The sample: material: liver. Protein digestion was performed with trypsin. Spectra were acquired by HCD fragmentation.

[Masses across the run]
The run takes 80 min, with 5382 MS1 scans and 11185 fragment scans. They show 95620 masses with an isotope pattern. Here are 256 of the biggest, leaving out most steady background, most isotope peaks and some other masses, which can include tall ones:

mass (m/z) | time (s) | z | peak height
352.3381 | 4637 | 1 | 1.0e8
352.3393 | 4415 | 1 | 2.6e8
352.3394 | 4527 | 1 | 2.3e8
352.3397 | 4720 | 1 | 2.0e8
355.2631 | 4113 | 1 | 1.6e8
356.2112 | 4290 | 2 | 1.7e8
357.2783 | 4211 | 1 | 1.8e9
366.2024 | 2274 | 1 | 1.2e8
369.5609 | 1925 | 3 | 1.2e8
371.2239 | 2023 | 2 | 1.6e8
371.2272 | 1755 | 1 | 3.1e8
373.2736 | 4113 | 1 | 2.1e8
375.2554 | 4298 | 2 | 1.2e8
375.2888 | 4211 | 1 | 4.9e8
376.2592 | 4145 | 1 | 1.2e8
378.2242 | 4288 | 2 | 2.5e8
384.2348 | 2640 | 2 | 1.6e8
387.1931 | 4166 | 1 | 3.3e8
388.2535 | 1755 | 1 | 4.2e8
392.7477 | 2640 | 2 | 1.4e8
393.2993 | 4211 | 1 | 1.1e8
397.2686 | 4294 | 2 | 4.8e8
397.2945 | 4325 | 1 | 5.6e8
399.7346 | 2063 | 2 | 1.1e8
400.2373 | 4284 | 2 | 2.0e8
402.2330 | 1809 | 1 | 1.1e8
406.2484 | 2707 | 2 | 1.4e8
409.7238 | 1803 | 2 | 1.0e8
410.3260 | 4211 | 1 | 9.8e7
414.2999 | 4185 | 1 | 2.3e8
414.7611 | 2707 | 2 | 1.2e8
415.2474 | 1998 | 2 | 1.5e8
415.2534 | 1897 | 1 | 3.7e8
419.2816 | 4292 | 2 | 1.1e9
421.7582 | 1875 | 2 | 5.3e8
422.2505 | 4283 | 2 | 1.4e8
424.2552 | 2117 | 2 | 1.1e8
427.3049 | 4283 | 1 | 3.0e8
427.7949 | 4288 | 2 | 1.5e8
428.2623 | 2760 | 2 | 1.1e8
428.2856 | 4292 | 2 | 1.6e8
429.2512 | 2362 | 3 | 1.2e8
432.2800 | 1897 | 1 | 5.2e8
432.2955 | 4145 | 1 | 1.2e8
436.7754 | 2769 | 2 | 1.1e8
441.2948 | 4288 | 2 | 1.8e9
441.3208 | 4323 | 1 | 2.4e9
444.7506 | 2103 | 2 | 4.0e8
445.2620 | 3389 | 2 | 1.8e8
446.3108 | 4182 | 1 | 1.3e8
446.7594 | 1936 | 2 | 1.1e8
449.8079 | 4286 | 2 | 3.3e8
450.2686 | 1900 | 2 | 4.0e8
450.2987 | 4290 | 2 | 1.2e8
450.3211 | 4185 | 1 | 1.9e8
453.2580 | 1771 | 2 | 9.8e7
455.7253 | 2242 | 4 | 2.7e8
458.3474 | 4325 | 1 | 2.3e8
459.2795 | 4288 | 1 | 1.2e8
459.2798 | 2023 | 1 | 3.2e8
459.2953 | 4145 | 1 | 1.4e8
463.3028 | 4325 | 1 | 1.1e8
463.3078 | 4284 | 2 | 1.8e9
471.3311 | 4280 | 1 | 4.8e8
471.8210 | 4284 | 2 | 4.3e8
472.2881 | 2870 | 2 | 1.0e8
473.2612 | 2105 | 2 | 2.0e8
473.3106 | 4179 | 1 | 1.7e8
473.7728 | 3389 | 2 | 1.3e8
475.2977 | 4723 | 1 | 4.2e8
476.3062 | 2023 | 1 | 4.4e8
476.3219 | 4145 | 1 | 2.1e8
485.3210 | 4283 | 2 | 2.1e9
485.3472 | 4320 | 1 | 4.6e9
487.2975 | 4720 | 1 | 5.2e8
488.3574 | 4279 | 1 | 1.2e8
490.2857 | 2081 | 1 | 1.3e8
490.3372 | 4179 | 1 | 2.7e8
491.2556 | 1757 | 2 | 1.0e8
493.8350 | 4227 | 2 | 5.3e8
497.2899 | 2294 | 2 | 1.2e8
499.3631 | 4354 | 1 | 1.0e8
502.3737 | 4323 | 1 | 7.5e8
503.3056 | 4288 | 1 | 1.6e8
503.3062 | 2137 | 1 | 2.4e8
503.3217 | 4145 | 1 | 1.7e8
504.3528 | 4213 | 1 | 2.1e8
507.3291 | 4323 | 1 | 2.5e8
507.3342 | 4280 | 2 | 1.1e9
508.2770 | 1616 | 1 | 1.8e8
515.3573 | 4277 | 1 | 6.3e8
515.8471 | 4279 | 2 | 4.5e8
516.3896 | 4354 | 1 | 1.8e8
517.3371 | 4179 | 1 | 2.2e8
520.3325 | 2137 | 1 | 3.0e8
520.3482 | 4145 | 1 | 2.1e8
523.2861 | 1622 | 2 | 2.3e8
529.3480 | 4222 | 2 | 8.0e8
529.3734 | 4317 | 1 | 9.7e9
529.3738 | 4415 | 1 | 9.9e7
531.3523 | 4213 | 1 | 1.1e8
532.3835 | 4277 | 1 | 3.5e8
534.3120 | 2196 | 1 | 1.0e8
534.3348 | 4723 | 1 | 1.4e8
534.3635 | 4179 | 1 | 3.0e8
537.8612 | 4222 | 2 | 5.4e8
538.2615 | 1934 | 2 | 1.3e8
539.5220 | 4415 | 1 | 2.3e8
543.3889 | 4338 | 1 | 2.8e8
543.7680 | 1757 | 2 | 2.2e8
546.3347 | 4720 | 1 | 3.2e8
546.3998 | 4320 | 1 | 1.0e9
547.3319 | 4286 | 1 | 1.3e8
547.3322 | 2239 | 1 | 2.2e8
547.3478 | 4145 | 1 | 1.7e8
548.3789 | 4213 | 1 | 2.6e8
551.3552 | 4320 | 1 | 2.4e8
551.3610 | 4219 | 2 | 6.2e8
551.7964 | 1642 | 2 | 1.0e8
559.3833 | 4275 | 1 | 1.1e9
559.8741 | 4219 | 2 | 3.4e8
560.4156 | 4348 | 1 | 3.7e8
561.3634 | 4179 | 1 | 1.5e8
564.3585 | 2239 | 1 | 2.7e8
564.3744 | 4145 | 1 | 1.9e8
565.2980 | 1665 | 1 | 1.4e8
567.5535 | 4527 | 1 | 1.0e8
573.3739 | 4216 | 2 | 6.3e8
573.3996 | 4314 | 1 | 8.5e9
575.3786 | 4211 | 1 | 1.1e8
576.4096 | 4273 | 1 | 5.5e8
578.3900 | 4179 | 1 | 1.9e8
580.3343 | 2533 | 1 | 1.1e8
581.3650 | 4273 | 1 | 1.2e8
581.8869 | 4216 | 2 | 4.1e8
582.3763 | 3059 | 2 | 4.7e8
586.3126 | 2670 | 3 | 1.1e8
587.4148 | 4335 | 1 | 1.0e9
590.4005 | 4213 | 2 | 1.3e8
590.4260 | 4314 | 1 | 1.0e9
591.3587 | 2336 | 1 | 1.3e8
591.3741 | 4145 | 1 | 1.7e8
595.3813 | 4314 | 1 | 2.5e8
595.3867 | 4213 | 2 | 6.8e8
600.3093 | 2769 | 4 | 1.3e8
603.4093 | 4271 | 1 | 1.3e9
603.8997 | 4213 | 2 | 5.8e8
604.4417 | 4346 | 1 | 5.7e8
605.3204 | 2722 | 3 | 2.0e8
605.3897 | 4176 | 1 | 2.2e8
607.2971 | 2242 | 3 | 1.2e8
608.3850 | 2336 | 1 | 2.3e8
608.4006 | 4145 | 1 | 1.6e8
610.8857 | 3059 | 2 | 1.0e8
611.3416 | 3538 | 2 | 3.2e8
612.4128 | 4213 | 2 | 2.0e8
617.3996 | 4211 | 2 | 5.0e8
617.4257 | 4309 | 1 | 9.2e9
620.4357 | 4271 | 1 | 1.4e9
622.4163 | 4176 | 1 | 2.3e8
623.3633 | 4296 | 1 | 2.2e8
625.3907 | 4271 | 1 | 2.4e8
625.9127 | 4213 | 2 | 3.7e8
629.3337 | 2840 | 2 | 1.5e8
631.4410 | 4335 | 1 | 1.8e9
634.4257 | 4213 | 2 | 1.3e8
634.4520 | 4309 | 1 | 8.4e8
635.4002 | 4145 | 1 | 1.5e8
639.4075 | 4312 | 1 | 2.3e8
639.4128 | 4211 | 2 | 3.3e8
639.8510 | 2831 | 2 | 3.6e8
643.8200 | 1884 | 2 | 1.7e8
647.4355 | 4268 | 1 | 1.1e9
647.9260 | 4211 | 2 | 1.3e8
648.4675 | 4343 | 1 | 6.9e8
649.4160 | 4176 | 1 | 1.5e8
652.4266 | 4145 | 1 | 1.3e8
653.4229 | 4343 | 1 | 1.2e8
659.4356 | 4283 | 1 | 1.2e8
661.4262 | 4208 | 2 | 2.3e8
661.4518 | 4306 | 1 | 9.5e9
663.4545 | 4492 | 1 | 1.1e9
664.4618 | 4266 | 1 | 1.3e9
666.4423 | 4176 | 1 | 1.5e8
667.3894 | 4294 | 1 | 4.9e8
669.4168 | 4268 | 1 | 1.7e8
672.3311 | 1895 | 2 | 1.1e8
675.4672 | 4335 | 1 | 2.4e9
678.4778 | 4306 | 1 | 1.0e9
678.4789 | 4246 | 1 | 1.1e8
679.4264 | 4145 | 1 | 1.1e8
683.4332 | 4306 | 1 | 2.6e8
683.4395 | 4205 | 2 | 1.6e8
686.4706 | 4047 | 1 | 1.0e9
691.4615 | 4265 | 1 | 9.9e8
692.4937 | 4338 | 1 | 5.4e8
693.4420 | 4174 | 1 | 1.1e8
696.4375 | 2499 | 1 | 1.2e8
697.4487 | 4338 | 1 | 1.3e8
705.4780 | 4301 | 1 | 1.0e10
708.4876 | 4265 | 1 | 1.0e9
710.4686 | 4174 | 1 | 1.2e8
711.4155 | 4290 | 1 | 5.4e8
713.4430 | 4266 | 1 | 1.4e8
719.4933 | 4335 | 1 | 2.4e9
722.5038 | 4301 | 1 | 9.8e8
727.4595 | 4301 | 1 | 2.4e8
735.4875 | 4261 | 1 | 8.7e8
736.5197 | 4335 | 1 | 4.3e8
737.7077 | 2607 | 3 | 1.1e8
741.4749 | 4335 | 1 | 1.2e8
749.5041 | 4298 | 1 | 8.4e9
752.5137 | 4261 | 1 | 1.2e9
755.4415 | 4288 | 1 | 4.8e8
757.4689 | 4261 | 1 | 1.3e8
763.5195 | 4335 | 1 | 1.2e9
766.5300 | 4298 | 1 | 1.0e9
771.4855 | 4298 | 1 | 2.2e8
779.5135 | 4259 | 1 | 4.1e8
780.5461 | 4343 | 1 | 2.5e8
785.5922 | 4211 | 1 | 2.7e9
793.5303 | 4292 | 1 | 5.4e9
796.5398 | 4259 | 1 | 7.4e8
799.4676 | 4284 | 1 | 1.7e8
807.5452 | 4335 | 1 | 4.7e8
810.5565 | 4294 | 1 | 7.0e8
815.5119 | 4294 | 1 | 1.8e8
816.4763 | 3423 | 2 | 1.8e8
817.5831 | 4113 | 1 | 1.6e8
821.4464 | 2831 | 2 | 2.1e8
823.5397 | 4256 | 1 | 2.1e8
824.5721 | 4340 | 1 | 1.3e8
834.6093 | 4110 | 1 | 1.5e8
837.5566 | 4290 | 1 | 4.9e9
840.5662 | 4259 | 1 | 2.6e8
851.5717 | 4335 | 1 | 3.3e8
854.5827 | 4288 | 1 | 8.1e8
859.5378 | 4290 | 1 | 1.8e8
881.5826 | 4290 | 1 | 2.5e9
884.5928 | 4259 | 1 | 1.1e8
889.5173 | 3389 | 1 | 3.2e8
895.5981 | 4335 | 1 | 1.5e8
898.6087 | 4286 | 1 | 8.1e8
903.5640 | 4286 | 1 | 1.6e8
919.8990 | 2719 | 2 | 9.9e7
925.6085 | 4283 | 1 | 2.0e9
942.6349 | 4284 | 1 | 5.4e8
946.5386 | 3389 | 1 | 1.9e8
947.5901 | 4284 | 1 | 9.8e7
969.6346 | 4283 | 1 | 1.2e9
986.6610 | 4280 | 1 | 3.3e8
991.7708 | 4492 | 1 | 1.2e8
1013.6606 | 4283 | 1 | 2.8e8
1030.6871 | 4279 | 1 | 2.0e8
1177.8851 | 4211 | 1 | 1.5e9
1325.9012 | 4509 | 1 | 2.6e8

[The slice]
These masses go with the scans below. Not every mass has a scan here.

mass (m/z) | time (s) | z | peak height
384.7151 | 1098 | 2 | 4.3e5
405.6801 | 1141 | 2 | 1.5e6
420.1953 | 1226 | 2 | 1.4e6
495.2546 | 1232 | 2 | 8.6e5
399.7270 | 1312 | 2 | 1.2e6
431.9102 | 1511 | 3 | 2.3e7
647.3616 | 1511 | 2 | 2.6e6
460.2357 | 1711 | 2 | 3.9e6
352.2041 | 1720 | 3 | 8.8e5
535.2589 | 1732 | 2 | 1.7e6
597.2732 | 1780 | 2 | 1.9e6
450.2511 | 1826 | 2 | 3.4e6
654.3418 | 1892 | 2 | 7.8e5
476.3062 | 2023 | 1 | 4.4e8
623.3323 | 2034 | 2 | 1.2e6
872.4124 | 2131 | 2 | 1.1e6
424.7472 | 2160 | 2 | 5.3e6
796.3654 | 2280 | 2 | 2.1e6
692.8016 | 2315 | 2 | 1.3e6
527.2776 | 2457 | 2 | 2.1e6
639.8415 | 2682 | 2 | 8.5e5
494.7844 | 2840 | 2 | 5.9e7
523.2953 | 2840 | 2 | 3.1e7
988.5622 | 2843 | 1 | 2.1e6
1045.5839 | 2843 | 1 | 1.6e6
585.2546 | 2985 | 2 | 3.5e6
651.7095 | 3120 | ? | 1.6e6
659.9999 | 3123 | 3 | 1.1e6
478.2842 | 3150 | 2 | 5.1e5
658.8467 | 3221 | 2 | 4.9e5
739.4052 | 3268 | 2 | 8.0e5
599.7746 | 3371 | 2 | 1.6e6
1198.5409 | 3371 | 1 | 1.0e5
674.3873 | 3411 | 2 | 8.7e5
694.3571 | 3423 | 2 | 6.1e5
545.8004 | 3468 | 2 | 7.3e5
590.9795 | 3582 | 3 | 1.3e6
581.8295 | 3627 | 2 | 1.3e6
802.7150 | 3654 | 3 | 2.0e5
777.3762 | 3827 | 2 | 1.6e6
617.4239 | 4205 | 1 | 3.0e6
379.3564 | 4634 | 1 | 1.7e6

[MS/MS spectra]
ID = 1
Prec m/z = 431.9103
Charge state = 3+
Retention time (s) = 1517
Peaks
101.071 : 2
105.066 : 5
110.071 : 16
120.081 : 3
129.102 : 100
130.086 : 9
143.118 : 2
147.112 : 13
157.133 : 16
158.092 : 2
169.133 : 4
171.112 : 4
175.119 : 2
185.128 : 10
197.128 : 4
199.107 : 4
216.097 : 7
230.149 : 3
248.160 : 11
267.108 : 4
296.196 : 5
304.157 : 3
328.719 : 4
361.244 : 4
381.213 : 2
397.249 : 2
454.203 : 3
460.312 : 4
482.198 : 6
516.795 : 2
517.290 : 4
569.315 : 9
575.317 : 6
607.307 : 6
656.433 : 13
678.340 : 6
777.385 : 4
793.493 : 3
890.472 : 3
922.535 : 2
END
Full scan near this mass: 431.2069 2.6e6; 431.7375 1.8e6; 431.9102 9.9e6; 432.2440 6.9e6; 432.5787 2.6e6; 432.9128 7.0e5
Marked peaks: y1 at 147.112; y2 at 248.160; y3 at 361.244; y4 at 460.312; y6 at 656.433; y6 2+ at 328.719; y7 at 793.493; y7 2+ at 397.249; y8 at 922.535; y10 2+ at 569.315; y1-NH3 at 130.086; y2-H2O at 230.149; y9-H2O 2+ at 516.795; y9-NH3 2+ at 517.290; a1 at 129.102; int(PV-CO) at 169.133; int(PV) at 197.128; int(SQ) at 216.097; int(EH) at 267.108; int(PVV) at 296.196; int(SQEH) at 482.198; immonium Q at 101.071; immonium H at 110.071
Best hit: [Carbamidomethyl]-VSQEHPVVLTK (0.90)

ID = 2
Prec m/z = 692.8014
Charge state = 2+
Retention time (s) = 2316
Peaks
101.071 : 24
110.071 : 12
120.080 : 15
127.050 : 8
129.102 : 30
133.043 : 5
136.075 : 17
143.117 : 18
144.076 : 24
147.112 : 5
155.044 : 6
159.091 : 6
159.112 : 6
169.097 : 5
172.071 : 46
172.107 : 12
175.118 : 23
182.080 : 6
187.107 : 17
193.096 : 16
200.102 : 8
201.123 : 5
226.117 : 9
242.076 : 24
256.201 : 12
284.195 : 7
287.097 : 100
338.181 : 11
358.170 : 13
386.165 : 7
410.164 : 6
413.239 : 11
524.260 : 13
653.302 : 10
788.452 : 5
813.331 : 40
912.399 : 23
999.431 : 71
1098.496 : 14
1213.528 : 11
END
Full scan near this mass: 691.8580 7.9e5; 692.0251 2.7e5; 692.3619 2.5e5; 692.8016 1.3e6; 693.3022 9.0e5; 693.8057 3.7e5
Marked peaks: y1 at 175.118; y2 at 338.181; y3 at 524.260; y4 at 653.302; y5 at 813.331; y6 at 912.399; y7 at 999.431; y8 at 1098.496; y9 at 1213.528; b2 at 172.071; b3 at 287.097; b4 at 386.165; a2 at 144.076; a4 at 358.170; int(VS-CO) at 159.112; int(VS-H2O) at 169.097; int(VS) at 187.107; immonium C(cam) at 133.043; immonium Y at 136.075; immonium W at 159.091
Best hit: [Carbamidomethyl]-GGDVSVC[Carbamidomethyl]EWYR (0.70)

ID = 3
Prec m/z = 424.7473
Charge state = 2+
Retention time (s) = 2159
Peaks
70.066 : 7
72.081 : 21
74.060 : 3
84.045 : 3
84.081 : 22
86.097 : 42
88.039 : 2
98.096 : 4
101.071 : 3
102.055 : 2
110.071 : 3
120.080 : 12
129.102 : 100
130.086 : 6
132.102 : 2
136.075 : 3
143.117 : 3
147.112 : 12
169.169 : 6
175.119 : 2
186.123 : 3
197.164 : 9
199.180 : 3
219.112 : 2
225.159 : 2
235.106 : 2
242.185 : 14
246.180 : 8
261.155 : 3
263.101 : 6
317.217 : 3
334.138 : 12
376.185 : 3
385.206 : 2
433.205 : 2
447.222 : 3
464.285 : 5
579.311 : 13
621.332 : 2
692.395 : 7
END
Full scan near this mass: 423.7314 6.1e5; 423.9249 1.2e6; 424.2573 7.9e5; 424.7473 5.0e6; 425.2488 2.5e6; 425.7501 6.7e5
Marked peaks: y1 at 147.112; y2 at 246.180; y3 at 317.217; y4 at 464.285; y5 at 579.311; y6 at 692.395; b3 at 385.206; y1-NH3 at 130.086; a1 at 129.102; a2 at 242.185; int(FA) at 219.112; int(DF-CO) at 235.106; int(DF) at 263.101; int(DFA) at 334.138; int(IDF) at 376.185; int(DFAV) at 433.205; int(IDFA) at 447.222; immonium V at 72.081; immonium K-NH3 at 84.081; immonium L/I at 86.097; immonium D at 88.039; immonium F at 120.080
Best hit: [Carbamidomethyl]-VIDFAVK (0.90)

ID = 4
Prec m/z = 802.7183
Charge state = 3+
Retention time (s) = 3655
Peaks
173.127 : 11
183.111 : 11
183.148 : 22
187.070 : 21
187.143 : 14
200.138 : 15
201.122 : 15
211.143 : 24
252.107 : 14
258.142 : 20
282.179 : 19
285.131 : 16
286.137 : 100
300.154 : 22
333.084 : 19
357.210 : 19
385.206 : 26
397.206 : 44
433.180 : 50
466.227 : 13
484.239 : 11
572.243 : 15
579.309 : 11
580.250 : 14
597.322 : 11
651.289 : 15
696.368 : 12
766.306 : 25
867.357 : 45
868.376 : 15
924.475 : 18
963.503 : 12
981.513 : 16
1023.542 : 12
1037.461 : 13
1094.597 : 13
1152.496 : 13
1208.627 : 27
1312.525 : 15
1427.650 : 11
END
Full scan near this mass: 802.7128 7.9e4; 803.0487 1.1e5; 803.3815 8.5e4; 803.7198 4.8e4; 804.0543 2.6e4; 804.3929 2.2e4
Marked peaks: y3 at 433.180; y4 at 580.250; y5 at 651.289; y6 at 766.306; y7 at 867.357; y9 at 1037.461; y10 at 1152.496; y11 at 1312.525; b3 at 286.137; b4 at 385.206; b10 at 981.513; b11 at 1094.597; b10-H2O at 963.503; a3 at 258.142; a4 at 357.210; int(SI-CO) at 173.127; int(SI-H2O) at 183.111; int(PL-CO) at 183.148; int(GE) at 187.070; int(SI) at 201.122; int(PL) at 211.143; int(HN) at 252.107; int(PLA) at 282.179; int(FH) at 285.131; int(LAD) at 300.154; int(C[Carbamidomethyl]DG) at 333.084; int(PLAD) at 397.206; int(PLADS) at 484.239; int(PLADSI) at 597.322
Best hit: VGEVPLADSILC[Carbamidomethyl]DGLTDAFHNY (0.99)

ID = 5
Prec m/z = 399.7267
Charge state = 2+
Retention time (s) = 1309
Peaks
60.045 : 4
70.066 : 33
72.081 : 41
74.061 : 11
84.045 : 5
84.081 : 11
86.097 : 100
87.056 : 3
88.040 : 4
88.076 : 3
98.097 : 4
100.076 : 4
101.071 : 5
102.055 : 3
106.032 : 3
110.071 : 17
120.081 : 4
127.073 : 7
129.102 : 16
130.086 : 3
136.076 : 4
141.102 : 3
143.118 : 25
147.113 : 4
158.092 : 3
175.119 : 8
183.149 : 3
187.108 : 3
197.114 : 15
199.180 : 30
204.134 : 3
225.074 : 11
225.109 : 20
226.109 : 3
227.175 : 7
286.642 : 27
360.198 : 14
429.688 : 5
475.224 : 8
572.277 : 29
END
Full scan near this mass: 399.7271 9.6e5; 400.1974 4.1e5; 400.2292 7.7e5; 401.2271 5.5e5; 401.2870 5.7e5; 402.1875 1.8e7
Marked peaks: y1 at 175.119; y3 at 360.198; y4 at 475.224; y5 at 572.277; y5 2+ at 286.642; b2 at 227.175; y1-NH3 at 158.092; a2 at 199.180; immonium P at 70.066; immonium Q-NH3 at 84.045; immonium L/I at 86.097; immonium D at 88.040; immonium Q at 101.071
Best hit: ILPDQGR (0.90)

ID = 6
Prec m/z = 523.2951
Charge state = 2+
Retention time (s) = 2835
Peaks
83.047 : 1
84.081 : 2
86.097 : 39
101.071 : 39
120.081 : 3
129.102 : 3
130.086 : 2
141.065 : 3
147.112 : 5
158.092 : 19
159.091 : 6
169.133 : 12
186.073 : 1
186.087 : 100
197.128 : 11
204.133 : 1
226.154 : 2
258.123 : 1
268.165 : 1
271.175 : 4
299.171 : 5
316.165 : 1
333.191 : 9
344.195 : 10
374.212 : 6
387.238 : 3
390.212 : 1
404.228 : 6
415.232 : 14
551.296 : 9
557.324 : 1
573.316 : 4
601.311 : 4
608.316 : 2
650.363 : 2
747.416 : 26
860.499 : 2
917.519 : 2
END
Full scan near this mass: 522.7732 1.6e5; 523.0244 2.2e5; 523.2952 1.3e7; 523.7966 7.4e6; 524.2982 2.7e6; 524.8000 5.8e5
Marked peaks: y1 at 147.112; y2 at 333.191; y3 at 404.228; y4 at 551.296; y5 at 650.363; y6 at 747.416; y6 2+ at 374.212; y7 at 860.499; y8 at 917.519; b2 at 186.087; b3 at 299.171; y1-H2O at 129.102; y1-NH3 at 130.086; y2-NH3 at 316.165; a1 at 101.071; a2 at 158.092; a3 at 271.175; int(PV-CO) at 169.133; int(PV) at 197.128; int(AW) at 258.123; int(GIP) at 268.165; int(PVF) at 344.195; int(PVFA) at 415.232; int(PVFAW) at 601.311; immonium K-NH3 at 84.081; immonium L/I at 86.097; immonium F at 120.081; immonium W at 159.091
Best hit: [Carbamidomethyl]-AGIPVFAWK (0.85)

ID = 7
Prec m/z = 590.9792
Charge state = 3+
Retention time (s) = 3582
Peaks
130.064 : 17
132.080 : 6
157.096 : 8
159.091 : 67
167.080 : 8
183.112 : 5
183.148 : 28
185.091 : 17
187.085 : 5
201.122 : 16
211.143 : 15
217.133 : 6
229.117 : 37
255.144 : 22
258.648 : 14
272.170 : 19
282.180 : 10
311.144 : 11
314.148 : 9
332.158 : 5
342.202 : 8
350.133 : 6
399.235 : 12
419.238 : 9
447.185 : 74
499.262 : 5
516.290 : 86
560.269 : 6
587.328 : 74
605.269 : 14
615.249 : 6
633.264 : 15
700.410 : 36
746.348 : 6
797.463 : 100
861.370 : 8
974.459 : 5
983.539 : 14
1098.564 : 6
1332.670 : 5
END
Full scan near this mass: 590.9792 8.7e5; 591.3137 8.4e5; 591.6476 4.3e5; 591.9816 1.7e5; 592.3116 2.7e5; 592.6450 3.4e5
Marked peaks: y2 at 272.170; y3 at 419.238; y4 at 516.290; y4 2+ at 258.648; y5 at 587.328; y6 at 700.410; y7 at 797.463; y7 2+ at 399.235; y8 at 983.539; y9 at 1098.564; y11 at 1332.670; b2 at 229.117; b3 at 342.202; b8 at 974.459; y2-NH3 at 255.144; y4-NH3 at 499.262; a2 at 201.122; int(PS-CO) at 157.096; int(PS-H2O) at 167.080; int(IP-CO) at 183.148; int(PS) at 185.091; int(IP) at 211.143; int(PIA) at 282.180; int(PSF-H2O) at 314.148; int(PSF) at 332.158; int(SFD) at 350.133; int(PSFD) at 447.185; int(PSFDW) at 633.264; immonium W at 159.091
Best hit: IDIPSFDWPIAPFPR (0.99)

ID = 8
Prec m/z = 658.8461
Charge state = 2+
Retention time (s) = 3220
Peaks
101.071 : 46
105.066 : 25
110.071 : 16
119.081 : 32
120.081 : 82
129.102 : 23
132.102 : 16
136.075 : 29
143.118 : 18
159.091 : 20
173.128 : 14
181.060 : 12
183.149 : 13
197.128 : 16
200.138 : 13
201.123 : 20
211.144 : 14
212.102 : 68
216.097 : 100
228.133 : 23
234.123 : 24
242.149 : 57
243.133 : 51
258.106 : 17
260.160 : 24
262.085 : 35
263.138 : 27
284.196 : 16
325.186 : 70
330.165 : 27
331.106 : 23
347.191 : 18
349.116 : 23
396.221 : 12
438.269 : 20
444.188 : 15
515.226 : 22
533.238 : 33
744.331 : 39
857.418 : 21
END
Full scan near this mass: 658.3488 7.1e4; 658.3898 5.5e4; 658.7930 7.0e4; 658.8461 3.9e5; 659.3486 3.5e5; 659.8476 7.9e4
Marked peaks: y1 at 132.102; y2 at 260.160; y3 at 347.191; b2 at 262.085; b3 at 349.116; b5 at 533.238; b7 at 744.331; b8 at 857.418; y2-H2O at 242.149; y2-NH3 at 243.133; y3-NH3 at 330.165; b3-H2O at 331.106; b4-H2O at 444.188; b5-H2O at 515.226; int(PNI) at 325.186; int(LAPN) at 396.221; int(PNIL) at 438.269; immonium Q at 101.071
Best hit: TC[Carbamidomethyl]SLAPNILSQL (0.99)

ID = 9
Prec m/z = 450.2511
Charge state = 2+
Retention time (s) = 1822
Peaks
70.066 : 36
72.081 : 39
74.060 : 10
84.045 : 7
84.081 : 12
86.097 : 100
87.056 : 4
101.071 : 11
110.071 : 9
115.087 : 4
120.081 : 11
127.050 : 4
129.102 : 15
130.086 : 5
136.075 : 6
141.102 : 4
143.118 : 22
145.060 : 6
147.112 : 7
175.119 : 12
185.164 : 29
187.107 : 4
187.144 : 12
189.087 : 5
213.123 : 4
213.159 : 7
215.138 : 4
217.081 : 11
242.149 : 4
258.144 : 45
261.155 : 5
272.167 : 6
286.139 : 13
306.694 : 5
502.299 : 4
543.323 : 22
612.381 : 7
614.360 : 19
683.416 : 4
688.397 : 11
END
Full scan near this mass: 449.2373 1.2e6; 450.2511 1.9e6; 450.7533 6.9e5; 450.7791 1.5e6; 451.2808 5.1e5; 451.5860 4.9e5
Marked peaks: none
Best hit: unassigned

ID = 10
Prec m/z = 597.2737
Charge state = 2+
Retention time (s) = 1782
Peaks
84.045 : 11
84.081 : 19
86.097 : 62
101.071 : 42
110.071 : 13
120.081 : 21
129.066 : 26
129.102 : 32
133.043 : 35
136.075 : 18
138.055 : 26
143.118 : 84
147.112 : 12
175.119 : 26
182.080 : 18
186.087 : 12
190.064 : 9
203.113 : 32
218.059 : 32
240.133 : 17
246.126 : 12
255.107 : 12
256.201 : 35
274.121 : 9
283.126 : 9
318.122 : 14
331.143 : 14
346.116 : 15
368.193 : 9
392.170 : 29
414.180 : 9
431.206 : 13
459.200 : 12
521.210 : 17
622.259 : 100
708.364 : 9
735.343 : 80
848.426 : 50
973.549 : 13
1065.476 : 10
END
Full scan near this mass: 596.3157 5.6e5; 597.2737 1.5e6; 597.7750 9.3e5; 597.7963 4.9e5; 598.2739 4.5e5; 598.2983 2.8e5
Marked peaks: y1 at 175.119; y3 at 392.170; y4 at 521.210; y5 at 622.259; y6 at 735.343; y7 at 848.426; y9 at 1065.476; b2 at 129.066; b3 at 186.087; b4 at 346.116; b5 at 459.200; y2-NH3 at 318.122; a2 at 101.071; a5 at 431.206; int(GC[Carbamidomethyl]-CO) at 190.064; int(GC[Carbamidomethyl]) at 218.059; int(C[Carbamidomethyl]L-CO) at 246.126; int(C[Carbamidomethyl]L) at 274.121; int(GC[Carbamidomethyl]L) at 331.143; immonium E-H2O at 84.045; immonium L/I at 86.097; immonium C(cam) at 133.043
Best hit: GAGC[Carbamidomethyl]LITEGC[Carbamidomethyl]R (0.99)

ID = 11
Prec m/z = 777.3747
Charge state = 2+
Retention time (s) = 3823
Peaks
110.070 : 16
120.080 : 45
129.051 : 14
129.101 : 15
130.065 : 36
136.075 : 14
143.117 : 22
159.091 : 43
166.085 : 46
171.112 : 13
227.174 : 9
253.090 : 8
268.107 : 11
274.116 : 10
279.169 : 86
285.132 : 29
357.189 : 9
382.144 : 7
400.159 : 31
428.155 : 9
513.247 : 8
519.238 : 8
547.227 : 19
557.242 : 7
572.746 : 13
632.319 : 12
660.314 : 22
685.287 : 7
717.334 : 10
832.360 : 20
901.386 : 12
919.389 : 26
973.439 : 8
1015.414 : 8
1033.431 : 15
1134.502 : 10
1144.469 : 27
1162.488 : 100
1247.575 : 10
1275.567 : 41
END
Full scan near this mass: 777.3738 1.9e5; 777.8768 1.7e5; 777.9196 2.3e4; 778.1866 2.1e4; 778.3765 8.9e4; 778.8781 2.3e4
Marked peaks: y1 at 166.085; y2 at 279.169; b2 at 285.132; b3 at 400.159; b4 at 547.227; b5 at 660.314; b6 at 717.334; b7 at 832.360; b8 at 919.389; b10 at 1162.488; b11 at 1275.567; b8-H2O at 901.386; b10-H2O at 1144.469; b10-H2O 2+ at 572.746; a5 at 632.319; a11 at 1247.575; int(LG-CO) at 143.117; int(LG) at 171.112; int(IL) at 227.174; int(HD) at 253.090; int(SW) at 274.116; int(WGI) at 357.189; immonium H at 110.070; immonium F at 120.080; immonium W at 159.091
Best hit: FHDFLGDSWGILF (0.99)

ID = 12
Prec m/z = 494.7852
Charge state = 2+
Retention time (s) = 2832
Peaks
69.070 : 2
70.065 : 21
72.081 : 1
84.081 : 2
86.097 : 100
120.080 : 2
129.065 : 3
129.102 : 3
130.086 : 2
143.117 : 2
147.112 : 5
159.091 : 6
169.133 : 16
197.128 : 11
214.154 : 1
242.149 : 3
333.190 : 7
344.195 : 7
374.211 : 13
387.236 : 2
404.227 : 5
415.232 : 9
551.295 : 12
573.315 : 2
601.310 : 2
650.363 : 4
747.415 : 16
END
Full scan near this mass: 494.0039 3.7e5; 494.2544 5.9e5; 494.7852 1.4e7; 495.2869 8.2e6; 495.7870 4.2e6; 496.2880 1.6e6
Relative to scan 6, the neutral mass is about 57.02 Da lighter. Recurring here: that scan's y1, y2, y3, y4, y5, y6 and y6 2+. Moved by the same mass: that scan's b2 to 129.065, b3 to 242.149.
Marked peaks: y1 at 147.112; y2 at 333.190; y3 at 404.227; y4 at 551.295; y5 at 650.363; y6 at 747.415; y6 2+ at 374.211; b2 at 129.065; b3 at 242.149; y1-H2O at 129.102; y1-NH3 at 130.086; a3 at 214.154; int(PV-CO) at 169.133; int(PV) at 197.128; int(PVF) at 344.195; int(PVFA) at 415.232; int(PVFAW) at 601.310; immonium P at 70.065; immonium V at 72.081; immonium K-NH3 at 84.081; immonium L/I at 86.097; immonium F at 120.080; immonium W at 159.091
Best hit: AGIPVFAWK (0.99)

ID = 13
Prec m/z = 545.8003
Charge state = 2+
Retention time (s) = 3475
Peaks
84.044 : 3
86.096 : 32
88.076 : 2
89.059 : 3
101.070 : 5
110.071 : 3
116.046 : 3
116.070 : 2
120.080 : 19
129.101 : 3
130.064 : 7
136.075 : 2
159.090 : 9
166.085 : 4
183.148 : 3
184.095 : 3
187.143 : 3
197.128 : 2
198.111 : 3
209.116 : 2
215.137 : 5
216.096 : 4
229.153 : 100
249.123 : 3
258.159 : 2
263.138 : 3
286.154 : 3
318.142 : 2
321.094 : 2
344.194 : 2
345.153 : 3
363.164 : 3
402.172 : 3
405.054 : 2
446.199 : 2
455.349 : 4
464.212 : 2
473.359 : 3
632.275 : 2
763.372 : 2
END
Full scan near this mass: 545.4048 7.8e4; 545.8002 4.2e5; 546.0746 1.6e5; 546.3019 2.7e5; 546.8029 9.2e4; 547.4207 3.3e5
Marked peaks: y2 at 229.153; b2 at 215.137; b6 at 763.372; b2-H2O at 197.128; b3-H2O at 344.194; a2 at 187.143; int(SQ) at 216.096; int(TF) at 249.123; int(WV-CO) at 258.159; int(WV) at 286.154; int(FSQ-H2O) at 345.153; int(FSQ) at 363.164; int(TFSQ) at 464.212; immonium Q-NH3 at 84.044; immonium L/I at 86.096; immonium Q at 101.070; immonium F at 120.080; immonium W at 159.090
Best hit: ITFSQWVPL (0.25)

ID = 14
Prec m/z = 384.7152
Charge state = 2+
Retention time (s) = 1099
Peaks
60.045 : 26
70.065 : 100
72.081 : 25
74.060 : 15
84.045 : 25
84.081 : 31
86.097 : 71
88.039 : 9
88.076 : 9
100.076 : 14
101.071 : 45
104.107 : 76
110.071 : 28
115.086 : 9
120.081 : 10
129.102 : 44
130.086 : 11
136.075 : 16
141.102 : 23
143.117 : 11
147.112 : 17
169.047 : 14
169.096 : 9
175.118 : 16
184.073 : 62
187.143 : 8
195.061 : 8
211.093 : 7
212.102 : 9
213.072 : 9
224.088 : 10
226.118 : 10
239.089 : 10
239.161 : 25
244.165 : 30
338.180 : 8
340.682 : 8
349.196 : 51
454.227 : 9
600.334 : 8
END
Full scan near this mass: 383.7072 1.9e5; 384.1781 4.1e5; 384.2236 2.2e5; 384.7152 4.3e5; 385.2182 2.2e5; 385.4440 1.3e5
Marked peaks: y1 at 147.112; y2 at 244.165; y5 at 600.334; y6 2+ at 349.196; b2 at 169.096; y1-H2O at 129.102; y1-NH3 at 130.086; y6-NH3 2+ at 340.682; a2 at 141.102; int(PQEV) at 454.227; immonium P at 70.065; immonium V at 72.081; immonium E-H2O at 84.045; immonium K-NH3 at 84.081; immonium Q at 101.071
Best hit: APQEVPK (0.95)

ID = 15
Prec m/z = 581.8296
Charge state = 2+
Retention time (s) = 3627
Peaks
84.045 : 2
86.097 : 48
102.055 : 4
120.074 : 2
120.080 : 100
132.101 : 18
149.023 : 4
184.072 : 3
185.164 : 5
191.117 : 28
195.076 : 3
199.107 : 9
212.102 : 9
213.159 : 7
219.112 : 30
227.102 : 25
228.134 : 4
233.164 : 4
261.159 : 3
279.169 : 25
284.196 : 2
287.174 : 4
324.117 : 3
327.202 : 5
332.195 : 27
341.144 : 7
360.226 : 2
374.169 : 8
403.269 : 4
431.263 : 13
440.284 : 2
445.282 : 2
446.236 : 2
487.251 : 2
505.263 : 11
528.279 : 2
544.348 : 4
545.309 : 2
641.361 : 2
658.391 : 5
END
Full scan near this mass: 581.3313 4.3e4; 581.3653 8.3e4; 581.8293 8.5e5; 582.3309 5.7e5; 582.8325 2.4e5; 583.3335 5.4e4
Marked peaks: y1 at 132.101; y2 at 279.169; y4 at 505.263; b2 at 219.112; b3 at 332.195; b4 at 431.263; b5 at 544.348; b6 at 658.391; y2-H2O at 261.159; y4-H2O at 487.251; b6-NH3 at 641.361; a2 at 191.117; a4 at 403.269; int(IV-CO) at 185.164; int(PE-CO) at 199.107; int(NP) at 212.102; int(IV) at 213.159; int(PE) at 227.102; int(LN) at 228.134; int(VLN) at 327.202; int(NPE) at 341.144; int(FIV) at 360.226; int(PEF) at 374.169; int(IVLN) at 440.284; immonium E-H2O at 84.045; immonium L/I at 86.097; immonium E at 102.055; immonium F at 120.080
Best hit: AFIVLNPEFL (0.99)

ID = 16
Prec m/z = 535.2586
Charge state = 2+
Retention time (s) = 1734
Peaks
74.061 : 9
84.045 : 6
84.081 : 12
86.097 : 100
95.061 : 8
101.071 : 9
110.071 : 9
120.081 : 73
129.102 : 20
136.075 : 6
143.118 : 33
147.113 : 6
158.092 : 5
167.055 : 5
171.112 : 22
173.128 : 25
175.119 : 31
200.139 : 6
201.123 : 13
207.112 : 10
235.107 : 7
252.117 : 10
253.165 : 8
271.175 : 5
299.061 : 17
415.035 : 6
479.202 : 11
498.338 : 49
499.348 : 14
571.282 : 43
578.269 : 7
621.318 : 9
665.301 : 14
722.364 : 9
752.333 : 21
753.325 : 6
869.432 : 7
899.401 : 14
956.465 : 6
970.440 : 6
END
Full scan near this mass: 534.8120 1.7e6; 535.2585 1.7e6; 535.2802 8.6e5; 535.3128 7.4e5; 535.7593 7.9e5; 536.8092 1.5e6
Marked peaks: y1 at 175.119; y4 at 479.202; y5 at 578.269; y6 at 665.301; y7 at 752.333; y8 at 899.401; y9 at 970.440; b2 at 171.112; y1-NH3 at 158.092; a2 at 143.118; immonium F at 120.081
Best hit: VAFSSVSC[Carbamidomethyl]GR (0.99)

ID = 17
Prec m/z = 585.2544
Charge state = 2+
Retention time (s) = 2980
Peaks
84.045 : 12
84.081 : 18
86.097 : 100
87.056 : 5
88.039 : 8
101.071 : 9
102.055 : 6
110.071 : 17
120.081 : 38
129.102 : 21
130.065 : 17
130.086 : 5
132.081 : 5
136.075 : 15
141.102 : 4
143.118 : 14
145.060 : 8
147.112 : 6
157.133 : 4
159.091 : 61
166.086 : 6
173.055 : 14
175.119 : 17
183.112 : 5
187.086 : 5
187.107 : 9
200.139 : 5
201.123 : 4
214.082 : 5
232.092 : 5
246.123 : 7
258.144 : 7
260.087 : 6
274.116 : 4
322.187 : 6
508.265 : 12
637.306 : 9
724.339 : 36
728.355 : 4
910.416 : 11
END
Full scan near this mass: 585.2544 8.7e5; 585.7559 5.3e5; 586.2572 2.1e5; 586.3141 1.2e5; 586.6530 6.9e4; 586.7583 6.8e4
Marked peaks: y1 at 175.119; y2 at 322.187; y3 at 508.265; y4 at 637.306; y5 at 724.339; y6 at 910.416; b2 at 173.055; b3 at 260.087; a1 at 88.039; a2 at 145.060; a3 at 232.092; int(SW-CO) at 246.123; int(SW) at 274.116; immonium E-H2O at 84.045; immonium E at 102.055; immonium F at 120.081; immonium W at 159.091
Best hit: DGSWSEWFR (0.99)

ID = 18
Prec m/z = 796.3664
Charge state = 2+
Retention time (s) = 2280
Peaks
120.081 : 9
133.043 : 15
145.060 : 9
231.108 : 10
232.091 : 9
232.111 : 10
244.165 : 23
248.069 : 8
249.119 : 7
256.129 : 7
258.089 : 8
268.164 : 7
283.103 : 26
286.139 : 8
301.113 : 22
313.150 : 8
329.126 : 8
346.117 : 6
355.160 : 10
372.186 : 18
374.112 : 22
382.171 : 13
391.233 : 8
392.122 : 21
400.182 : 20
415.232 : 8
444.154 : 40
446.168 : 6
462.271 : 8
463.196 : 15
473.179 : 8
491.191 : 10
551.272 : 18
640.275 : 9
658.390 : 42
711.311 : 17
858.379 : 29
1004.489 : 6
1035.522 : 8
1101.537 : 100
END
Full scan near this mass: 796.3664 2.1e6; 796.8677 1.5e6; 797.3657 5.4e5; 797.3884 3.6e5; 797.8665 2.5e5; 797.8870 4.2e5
Marked peaks: y2 at 244.165; y3 at 391.233; y4 at 462.271; y6 at 658.390; y9 at 1004.489; y10 at 1101.537; y10 2+ at 551.272; b2 at 145.060; b3 at 232.091; b4 at 392.122; b5 at 491.191; b4-H2O at 374.112; b5-H2O at 473.179; a5 at 463.196; int(SC[Carbamidomethyl]) at 248.069; int(PC[Carbamidomethyl]) at 258.089; int(PVA) at 268.164; int(PC[Carbamidomethyl]A) at 329.126; int(PVAF) at 415.232; int(PC[Carbamidomethyl]AD) at 444.154; int(PC[Carbamidomethyl]ADPV) at 640.275; immonium F at 120.081; immonium C(cam) at 133.043
Best hit: SGSC[Carbamidomethyl]VPC[Carbamidomethyl]ADPVAFPK (0.99)

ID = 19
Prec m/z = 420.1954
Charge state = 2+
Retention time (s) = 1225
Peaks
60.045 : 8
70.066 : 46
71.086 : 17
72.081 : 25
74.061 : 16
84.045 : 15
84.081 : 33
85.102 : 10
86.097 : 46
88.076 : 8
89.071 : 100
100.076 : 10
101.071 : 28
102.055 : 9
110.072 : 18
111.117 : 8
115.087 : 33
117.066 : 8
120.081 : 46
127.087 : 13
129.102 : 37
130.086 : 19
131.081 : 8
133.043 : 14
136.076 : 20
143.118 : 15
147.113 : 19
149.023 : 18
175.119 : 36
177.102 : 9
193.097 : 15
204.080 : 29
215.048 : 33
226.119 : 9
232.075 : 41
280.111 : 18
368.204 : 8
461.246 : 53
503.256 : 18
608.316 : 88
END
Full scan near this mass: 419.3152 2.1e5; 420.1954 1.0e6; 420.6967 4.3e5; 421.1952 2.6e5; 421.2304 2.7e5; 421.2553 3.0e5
Marked peaks: y1 at 175.119; y4 at 461.246; y5 at 608.316; b2 at 232.075; a2 at 204.080; immonium T at 74.061; immonium Q-NH3 at 84.045; immonium Q at 101.071; immonium F at 120.081; immonium C(cam) at 133.043
Best hit: AC[Carbamidomethyl]FGTQR (0.90)

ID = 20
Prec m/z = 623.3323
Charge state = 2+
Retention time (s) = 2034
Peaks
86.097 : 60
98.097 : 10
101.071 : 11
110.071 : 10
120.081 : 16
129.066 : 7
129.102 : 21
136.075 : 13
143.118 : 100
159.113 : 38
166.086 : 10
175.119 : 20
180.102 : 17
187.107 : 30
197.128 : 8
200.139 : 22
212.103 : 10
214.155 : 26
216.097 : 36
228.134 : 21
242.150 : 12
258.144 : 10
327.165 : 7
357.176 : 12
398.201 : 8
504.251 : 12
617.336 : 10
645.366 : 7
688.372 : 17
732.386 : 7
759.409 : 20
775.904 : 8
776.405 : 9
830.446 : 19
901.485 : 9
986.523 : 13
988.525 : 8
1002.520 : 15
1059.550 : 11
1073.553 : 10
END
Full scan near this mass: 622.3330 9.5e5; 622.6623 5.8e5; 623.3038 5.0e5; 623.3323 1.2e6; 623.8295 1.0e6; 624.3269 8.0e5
Marked peaks: y1 at 175.119; y4 at 504.251; y5 at 617.336; y6 at 688.372; y7 at 759.409; y8 at 830.446; y9 at 901.485; y11 at 1059.550; b2 at 187.107; b3 at 258.144; b4-H2O at 327.165; b5-H2O at 398.201; a2 at 159.113; immonium L/I at 86.097; immonium Q at 101.071
Best hit: SVASAAAALSQNR (0.99)

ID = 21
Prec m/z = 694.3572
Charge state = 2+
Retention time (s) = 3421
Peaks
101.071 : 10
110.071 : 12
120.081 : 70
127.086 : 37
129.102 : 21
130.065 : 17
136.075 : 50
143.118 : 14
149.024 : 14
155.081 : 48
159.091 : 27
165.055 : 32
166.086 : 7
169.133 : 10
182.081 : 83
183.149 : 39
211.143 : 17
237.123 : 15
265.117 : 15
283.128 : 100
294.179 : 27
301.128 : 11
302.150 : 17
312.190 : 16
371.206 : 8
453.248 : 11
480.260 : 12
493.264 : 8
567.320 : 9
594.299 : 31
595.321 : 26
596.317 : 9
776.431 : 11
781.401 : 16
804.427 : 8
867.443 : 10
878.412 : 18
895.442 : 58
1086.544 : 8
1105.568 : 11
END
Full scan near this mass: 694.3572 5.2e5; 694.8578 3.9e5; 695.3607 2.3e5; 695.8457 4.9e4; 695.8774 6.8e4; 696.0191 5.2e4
Marked peaks: y1 at 182.081; y2 at 283.128; y4 at 493.264; b2 at 155.081; b3 at 302.150; b6 at 595.321; b7 at 781.401; b8 at 895.442; y2-H2O at 265.117; b8-NH3 at 878.412; a2 at 127.086; a8 at 867.443; int(PI-CO) at 183.149; int(PI) at 211.143; int(PPV) at 294.179; int(WN) at 301.128; int(PIT) at 312.190; int(PPVW) at 480.260; int(PPVWN) at 594.299; immonium F at 120.081; immonium Y at 136.075; immonium W at 159.091
Best hit: GPFPPVWNPITY (0.99)

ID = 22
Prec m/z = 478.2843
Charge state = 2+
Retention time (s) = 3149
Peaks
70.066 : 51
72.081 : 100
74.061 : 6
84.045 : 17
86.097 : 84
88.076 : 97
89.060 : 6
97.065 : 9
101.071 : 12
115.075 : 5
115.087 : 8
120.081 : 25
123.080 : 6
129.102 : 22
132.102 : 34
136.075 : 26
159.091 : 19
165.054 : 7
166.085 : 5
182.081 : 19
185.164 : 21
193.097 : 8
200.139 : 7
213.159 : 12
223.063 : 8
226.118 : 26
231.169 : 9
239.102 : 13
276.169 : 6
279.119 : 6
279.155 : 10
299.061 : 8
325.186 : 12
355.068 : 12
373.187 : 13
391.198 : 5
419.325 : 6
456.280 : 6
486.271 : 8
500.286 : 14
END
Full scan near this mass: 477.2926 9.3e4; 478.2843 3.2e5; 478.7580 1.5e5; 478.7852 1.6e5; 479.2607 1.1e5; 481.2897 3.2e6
Marked peaks: y1 at 132.102; y2 at 231.169; y4 at 456.280; b2 at 213.159; b4 at 500.286; a2 at 185.164; int(PQ) at 226.118; int(PQV) at 325.186; immonium P at 70.066; immonium V at 72.081; immonium T at 74.061; immonium Q-NH3 at 84.045; immonium L/I at 86.097; immonium Q at 101.071; immonium W at 159.091
Best hit: VLWTPQVL (0.45)

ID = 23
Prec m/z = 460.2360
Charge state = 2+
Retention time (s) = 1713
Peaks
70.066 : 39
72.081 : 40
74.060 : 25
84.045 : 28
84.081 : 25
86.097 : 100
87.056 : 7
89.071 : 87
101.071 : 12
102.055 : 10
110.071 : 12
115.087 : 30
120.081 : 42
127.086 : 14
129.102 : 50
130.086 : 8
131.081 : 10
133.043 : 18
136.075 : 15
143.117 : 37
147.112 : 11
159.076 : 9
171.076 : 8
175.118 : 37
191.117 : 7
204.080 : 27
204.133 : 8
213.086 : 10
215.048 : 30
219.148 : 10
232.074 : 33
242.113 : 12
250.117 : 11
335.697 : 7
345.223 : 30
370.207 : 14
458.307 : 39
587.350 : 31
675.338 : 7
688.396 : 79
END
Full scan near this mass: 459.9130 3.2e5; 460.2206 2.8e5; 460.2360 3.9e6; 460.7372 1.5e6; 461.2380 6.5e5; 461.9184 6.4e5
Marked peaks: y1 at 175.118; y3 at 345.223; y4 at 458.307; y5 at 587.350; y6 at 688.396; b2 at 232.074; y6-H2O 2+ at 335.697; a2 at 204.080; immonium T at 74.060; immonium E-H2O at 84.045; immonium L/I at 86.097; immonium E at 102.055; immonium C(cam) at 133.043
Best hit: AC[Carbamidomethyl]TELGIR (0.99)

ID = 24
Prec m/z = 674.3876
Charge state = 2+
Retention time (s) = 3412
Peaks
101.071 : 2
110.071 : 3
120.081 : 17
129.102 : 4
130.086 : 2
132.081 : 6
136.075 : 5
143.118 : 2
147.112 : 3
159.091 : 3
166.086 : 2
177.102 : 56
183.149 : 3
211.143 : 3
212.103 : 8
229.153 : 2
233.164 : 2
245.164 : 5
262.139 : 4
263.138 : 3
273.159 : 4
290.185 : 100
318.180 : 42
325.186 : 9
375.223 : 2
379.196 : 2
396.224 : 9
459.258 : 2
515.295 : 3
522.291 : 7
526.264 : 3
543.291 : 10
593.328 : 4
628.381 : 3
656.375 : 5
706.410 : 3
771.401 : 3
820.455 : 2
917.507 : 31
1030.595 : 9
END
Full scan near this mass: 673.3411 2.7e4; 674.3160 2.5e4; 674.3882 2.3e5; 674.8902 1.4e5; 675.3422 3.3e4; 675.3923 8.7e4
Marked peaks: y1 at 147.112; y2 at 262.139; y3 at 375.223; y4 at 522.291; y5 at 593.328; y6 at 706.410; y7 at 820.455; y8 at 917.507; y8 2+ at 459.258; y9 at 1030.595; b2 at 318.180; y1-H2O at 129.102; y1-NH3 at 130.086; a1 at 177.102; a2 at 290.185; int(IP-CO) at 183.149; int(IP) at 211.143; int(PN) at 212.103; int(IPN) at 325.186; int(PNLA) at 396.224; int(PNLAF) at 543.291; int(PNLAFI) at 656.375; immonium F at 120.081
Best hit: [Carbamidomethyl]-FLIPNLAFIDK (0.70)

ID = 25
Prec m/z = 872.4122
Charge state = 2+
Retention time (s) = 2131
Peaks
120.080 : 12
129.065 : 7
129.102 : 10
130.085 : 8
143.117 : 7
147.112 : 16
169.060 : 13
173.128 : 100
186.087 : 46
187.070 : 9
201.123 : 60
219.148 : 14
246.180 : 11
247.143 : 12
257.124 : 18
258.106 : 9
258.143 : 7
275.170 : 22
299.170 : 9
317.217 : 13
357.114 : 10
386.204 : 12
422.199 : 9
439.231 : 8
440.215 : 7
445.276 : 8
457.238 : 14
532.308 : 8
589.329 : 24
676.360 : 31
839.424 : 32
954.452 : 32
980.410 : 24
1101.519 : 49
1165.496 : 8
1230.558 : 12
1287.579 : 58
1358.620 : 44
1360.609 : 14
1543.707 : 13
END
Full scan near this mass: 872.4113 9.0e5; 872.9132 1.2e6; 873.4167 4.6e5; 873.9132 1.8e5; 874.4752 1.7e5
Marked peaks: y1 at 147.112; y2 at 246.180; y3 at 317.217; y4 at 445.276; y5 at 532.308; y6 at 589.329; y7 at 676.360; y8 at 839.424; y9 at 954.452; y10 at 1101.519; y11 at 1230.558; y12 at 1287.579; y13 at 1358.620; y15 at 1543.707; b2 at 201.123; b3 at 258.143; b4 at 386.204; b5 at 457.238; y1-H2O at 129.102; y1-NH3 at 130.085; b5-H2O at 439.231; b5-NH3 at 440.215; a2 at 173.128; int(AG) at 129.065; int(GE-H2O) at 169.060; int(GQ) at 186.087; int(GE) at 187.070; int(GQA) at 257.124; int(AGE) at 258.106; int(IGQ) at 299.170; immonium F at 120.080
Best hit: SIGQAGEFDYSGSQAVK (0.99)

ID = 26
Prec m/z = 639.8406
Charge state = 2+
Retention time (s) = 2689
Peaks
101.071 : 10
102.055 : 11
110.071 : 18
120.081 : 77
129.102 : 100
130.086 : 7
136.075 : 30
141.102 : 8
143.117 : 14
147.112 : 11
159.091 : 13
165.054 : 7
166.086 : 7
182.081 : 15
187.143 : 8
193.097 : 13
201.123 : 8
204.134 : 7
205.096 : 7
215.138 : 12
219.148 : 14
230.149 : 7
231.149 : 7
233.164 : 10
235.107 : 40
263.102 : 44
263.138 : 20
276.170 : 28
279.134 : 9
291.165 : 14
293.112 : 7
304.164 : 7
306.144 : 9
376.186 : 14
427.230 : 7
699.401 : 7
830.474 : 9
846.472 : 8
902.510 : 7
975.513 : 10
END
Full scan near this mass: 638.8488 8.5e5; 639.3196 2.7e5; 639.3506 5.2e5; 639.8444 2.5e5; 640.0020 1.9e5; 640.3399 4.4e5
Marked peaks: none
Best hit: none found

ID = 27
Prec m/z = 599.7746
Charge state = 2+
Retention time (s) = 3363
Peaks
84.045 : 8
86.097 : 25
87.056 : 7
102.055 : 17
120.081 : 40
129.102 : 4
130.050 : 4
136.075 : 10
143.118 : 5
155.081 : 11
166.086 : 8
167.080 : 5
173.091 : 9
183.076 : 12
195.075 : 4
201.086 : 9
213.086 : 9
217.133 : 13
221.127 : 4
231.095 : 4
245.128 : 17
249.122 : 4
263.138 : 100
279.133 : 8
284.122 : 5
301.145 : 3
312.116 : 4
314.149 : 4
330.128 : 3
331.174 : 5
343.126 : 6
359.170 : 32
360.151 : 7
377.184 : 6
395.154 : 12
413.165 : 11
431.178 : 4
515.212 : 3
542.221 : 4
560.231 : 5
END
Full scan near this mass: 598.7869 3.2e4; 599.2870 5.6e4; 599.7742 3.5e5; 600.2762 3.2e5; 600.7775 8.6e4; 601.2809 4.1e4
Marked peaks: y1 at 166.086; y2 at 263.138; y3 at 377.184; b2 at 201.086; b3 at 330.128; b4 at 431.178; y2-H2O at 245.128; y3-H2O at 359.170; y3-NH3 at 360.151; b2-H2O at 183.076; b3-H2O at 312.116; b4-H2O at 413.165; b5-H2O at 560.231; a1 at 102.055; a2 at 173.091; int(ET-H2O) at 213.086; int(TF-CO) at 221.127; int(ET) at 231.095; int(TF) at 249.122; immonium E-H2O at 84.045; immonium N at 87.056; immonium F at 120.081
Best hit: EAETFPFNPF (0.99)

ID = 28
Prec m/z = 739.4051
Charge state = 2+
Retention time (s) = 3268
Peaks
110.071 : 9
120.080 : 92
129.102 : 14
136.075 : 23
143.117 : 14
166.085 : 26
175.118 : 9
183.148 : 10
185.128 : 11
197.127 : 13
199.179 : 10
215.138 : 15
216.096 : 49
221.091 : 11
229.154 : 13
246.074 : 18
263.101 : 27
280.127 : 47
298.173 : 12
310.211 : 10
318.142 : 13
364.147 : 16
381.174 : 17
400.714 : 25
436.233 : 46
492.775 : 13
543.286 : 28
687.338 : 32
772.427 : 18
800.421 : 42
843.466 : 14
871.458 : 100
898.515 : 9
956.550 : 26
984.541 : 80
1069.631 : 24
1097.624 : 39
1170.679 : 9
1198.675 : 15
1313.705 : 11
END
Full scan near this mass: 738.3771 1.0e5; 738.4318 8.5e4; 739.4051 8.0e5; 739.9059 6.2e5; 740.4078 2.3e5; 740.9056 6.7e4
Marked peaks: y1 at 166.085; y2 at 280.127; y3 at 381.174; b5 at 543.286; b7 at 687.338; b8 at 800.421; b8 2+ at 400.714; b9 at 871.458; b9 2+ at 436.233; b10 at 984.541; b10 2+ at 492.775; b11 at 1097.624; b12 at 1198.675; y2-NH3 at 263.101; y3-NH3 at 364.147; a8 at 772.427; a9 at 843.466; a10 at 956.550; a11 at 1069.631; a12 at 1170.679; int(IA) at 185.128; int(LT-H2O) at 197.127; int(LT) at 215.138; int(TN) at 216.096; immonium F at 120.080
Best hit: RTAVDSGIALLTNF (0.99)

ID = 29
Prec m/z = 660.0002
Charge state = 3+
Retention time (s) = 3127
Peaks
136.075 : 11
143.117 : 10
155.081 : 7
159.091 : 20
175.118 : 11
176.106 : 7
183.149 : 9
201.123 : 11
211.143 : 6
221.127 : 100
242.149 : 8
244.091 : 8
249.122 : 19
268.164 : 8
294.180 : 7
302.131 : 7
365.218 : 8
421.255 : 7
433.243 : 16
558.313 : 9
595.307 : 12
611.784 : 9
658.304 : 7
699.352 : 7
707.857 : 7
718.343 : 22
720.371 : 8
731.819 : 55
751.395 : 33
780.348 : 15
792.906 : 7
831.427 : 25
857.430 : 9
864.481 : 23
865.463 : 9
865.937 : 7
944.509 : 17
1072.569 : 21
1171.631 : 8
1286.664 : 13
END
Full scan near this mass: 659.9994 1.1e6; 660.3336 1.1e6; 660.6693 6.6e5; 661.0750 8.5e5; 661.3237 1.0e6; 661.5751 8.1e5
Marked peaks: y1 at 175.118; y3 at 421.255; y4 at 558.313; y5 at 718.343; y6 at 831.427; y7 at 944.509; y8 at 1072.569; y9 at 1171.631; y10 at 1286.664; y11 2+ at 707.857; b2 at 249.122; y11-NH3 2+ at 699.352; a2 at 221.127; int(IQ) at 242.149; int(QD) at 244.091
Best hit: TFSDIQDVQILC[Carbamidomethyl]HFVR (0.99)

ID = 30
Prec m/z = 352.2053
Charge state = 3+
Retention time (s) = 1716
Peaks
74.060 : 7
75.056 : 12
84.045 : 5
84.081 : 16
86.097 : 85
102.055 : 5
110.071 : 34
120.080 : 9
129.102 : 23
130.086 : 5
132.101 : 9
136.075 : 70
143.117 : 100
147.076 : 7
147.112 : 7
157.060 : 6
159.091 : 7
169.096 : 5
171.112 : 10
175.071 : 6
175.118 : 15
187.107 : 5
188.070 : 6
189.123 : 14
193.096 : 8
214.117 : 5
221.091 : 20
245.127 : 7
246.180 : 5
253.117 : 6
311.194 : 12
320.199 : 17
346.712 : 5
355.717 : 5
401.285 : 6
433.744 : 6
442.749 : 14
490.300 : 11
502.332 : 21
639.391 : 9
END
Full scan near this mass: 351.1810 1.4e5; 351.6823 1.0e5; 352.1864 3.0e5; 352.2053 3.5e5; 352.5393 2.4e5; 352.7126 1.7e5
Marked peaks: y1 at 175.118; y3 at 401.285; y4 at 502.332; y5 at 639.391; y5 2+ at 320.199; y6 2+ at 355.717; y8 2+ at 442.749; b2 at 171.112; y5-H2O 2+ at 311.194; y6-H2O 2+ at 346.712; y8-H2O 2+ at 433.744; a2 at 143.117; int(SS-CO) at 147.076; int(SS-H2O) at 157.060; int(SS) at 175.071; immonium T at 74.060; immonium L/I at 86.097; immonium H at 110.071
Best hit: GISSAHTLLR (0.99)

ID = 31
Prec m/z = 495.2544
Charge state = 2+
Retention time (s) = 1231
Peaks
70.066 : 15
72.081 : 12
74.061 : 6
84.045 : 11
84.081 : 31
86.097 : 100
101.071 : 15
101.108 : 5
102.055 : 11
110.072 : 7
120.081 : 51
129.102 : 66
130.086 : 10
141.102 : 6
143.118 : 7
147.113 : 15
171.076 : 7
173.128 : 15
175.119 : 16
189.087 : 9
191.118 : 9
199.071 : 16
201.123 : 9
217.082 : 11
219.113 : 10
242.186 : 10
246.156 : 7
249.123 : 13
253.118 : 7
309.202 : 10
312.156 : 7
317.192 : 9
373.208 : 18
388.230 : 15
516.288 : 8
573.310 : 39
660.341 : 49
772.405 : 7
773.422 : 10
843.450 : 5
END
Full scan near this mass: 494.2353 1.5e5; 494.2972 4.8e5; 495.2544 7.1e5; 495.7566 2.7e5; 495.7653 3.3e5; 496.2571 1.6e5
Marked peaks: y1 at 175.119; y2 at 246.156; y3 at 317.192; y4 at 388.230; y5 at 516.288; y6 at 573.310; y7 at 660.341; y8 at 773.422; b2 at 217.082; b2-H2O at 199.071; b3-H2O at 312.156; a1 at 102.055; a2 at 189.087; int(SL-CO) at 173.128; int(SL) at 201.123; immonium E-H2O at 84.045; immonium L/I at 86.097; immonium Q at 101.071
Best hit: ESLSGQAAAR (0.99)

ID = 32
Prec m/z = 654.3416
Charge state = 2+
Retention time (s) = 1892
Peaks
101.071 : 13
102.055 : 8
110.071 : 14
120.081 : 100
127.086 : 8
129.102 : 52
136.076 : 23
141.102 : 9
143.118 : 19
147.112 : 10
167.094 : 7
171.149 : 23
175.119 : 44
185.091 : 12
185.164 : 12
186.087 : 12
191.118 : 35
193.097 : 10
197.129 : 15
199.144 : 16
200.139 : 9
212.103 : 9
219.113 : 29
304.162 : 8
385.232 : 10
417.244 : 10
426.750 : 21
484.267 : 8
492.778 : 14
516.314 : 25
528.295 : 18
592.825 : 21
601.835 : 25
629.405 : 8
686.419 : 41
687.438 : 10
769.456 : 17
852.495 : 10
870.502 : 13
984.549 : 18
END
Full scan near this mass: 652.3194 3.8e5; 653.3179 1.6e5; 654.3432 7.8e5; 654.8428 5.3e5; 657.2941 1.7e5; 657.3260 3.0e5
Marked peaks: y1 at 175.119; y2 at 304.162; y3 at 417.244; y4 at 516.314; y6 at 686.419; b2 at 219.113; a2 at 191.118; immonium E at 102.055; immonium F at 120.081
Best hit: FANTM[Carbamidomethyl]GLVIER (0.45); alternatively [Carbamidomethyl]-FANTMGLVIER (0.15)
The peaks do not settle the modification site.

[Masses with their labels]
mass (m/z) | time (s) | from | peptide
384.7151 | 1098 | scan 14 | APQEVPK
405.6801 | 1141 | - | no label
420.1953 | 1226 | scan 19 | AC[Carbamidomethyl]FGTQR
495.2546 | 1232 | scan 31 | ESLSGQAAAR
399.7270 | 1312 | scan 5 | ILPDQGR
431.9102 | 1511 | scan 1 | [Carbamidomethyl]-VSQEHPVVLTK
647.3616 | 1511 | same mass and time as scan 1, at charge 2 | [Carbamidomethyl]-VSQEHPVVLTK
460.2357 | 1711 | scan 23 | AC[Carbamidomethyl]TELGIR
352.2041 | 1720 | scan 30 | GISSAHTLLR
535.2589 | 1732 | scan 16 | VAFSSVSC[Carbamidomethyl]GR
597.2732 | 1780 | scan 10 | GAGC[Carbamidomethyl]LITEGC[Carbamidomethyl]R
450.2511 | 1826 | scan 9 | no label
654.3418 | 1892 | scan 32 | FANTM[Carbamidomethyl]GLVIER (only a guess)
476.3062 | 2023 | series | probably a PEG-type polymer or detergent, one of a series 44.026 Da apart in neutral mass
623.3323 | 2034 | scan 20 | SVASAAAALSQNR
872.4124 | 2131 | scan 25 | SIGQAGEFDYSGSQAVK
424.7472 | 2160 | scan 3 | [Carbamidomethyl]-VIDFAVK
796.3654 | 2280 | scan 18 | SGSC[Carbamidomethyl]VPC[Carbamidomethyl]ADPVAFPK
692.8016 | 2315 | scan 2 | [Carbamidomethyl]-GGDVSVC[Carbamidomethyl]EWYR (uncertain)
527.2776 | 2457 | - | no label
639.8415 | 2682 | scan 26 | no label
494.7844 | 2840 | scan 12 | AGIPVFAWK
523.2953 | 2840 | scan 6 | [Carbamidomethyl]-AGIPVFAWK
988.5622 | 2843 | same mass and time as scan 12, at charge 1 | AGIPVFAWK
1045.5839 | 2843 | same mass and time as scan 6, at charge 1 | [Carbamidomethyl]-AGIPVFAWK
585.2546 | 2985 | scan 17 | DGSWSEWFR
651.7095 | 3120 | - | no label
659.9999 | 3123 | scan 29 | TFSDIQDVQILC[Carbamidomethyl]HFVR
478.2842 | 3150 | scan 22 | VLWTPQVL (only a guess)
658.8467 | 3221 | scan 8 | TC[Carbamidomethyl]SLAPNILSQL
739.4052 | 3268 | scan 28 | RTAVDSGIALLTNF
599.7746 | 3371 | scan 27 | EAETFPFNPF
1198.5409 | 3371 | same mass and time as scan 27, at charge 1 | EAETFPFNPF
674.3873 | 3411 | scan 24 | [Carbamidomethyl]-FLIPNLAFIDK (uncertain)
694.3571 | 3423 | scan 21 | GPFPPVWNPITY
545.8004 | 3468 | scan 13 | ITFSQWVPL (only a guess)
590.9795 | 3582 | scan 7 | IDIPSFDWPIAPFPR
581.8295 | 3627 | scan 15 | AFIVLNPEFL
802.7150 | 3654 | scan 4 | VGEVPLADSILC[Carbamidomethyl]DGLTDAFHNY
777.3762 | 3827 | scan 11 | FHDFLGDSWGILF
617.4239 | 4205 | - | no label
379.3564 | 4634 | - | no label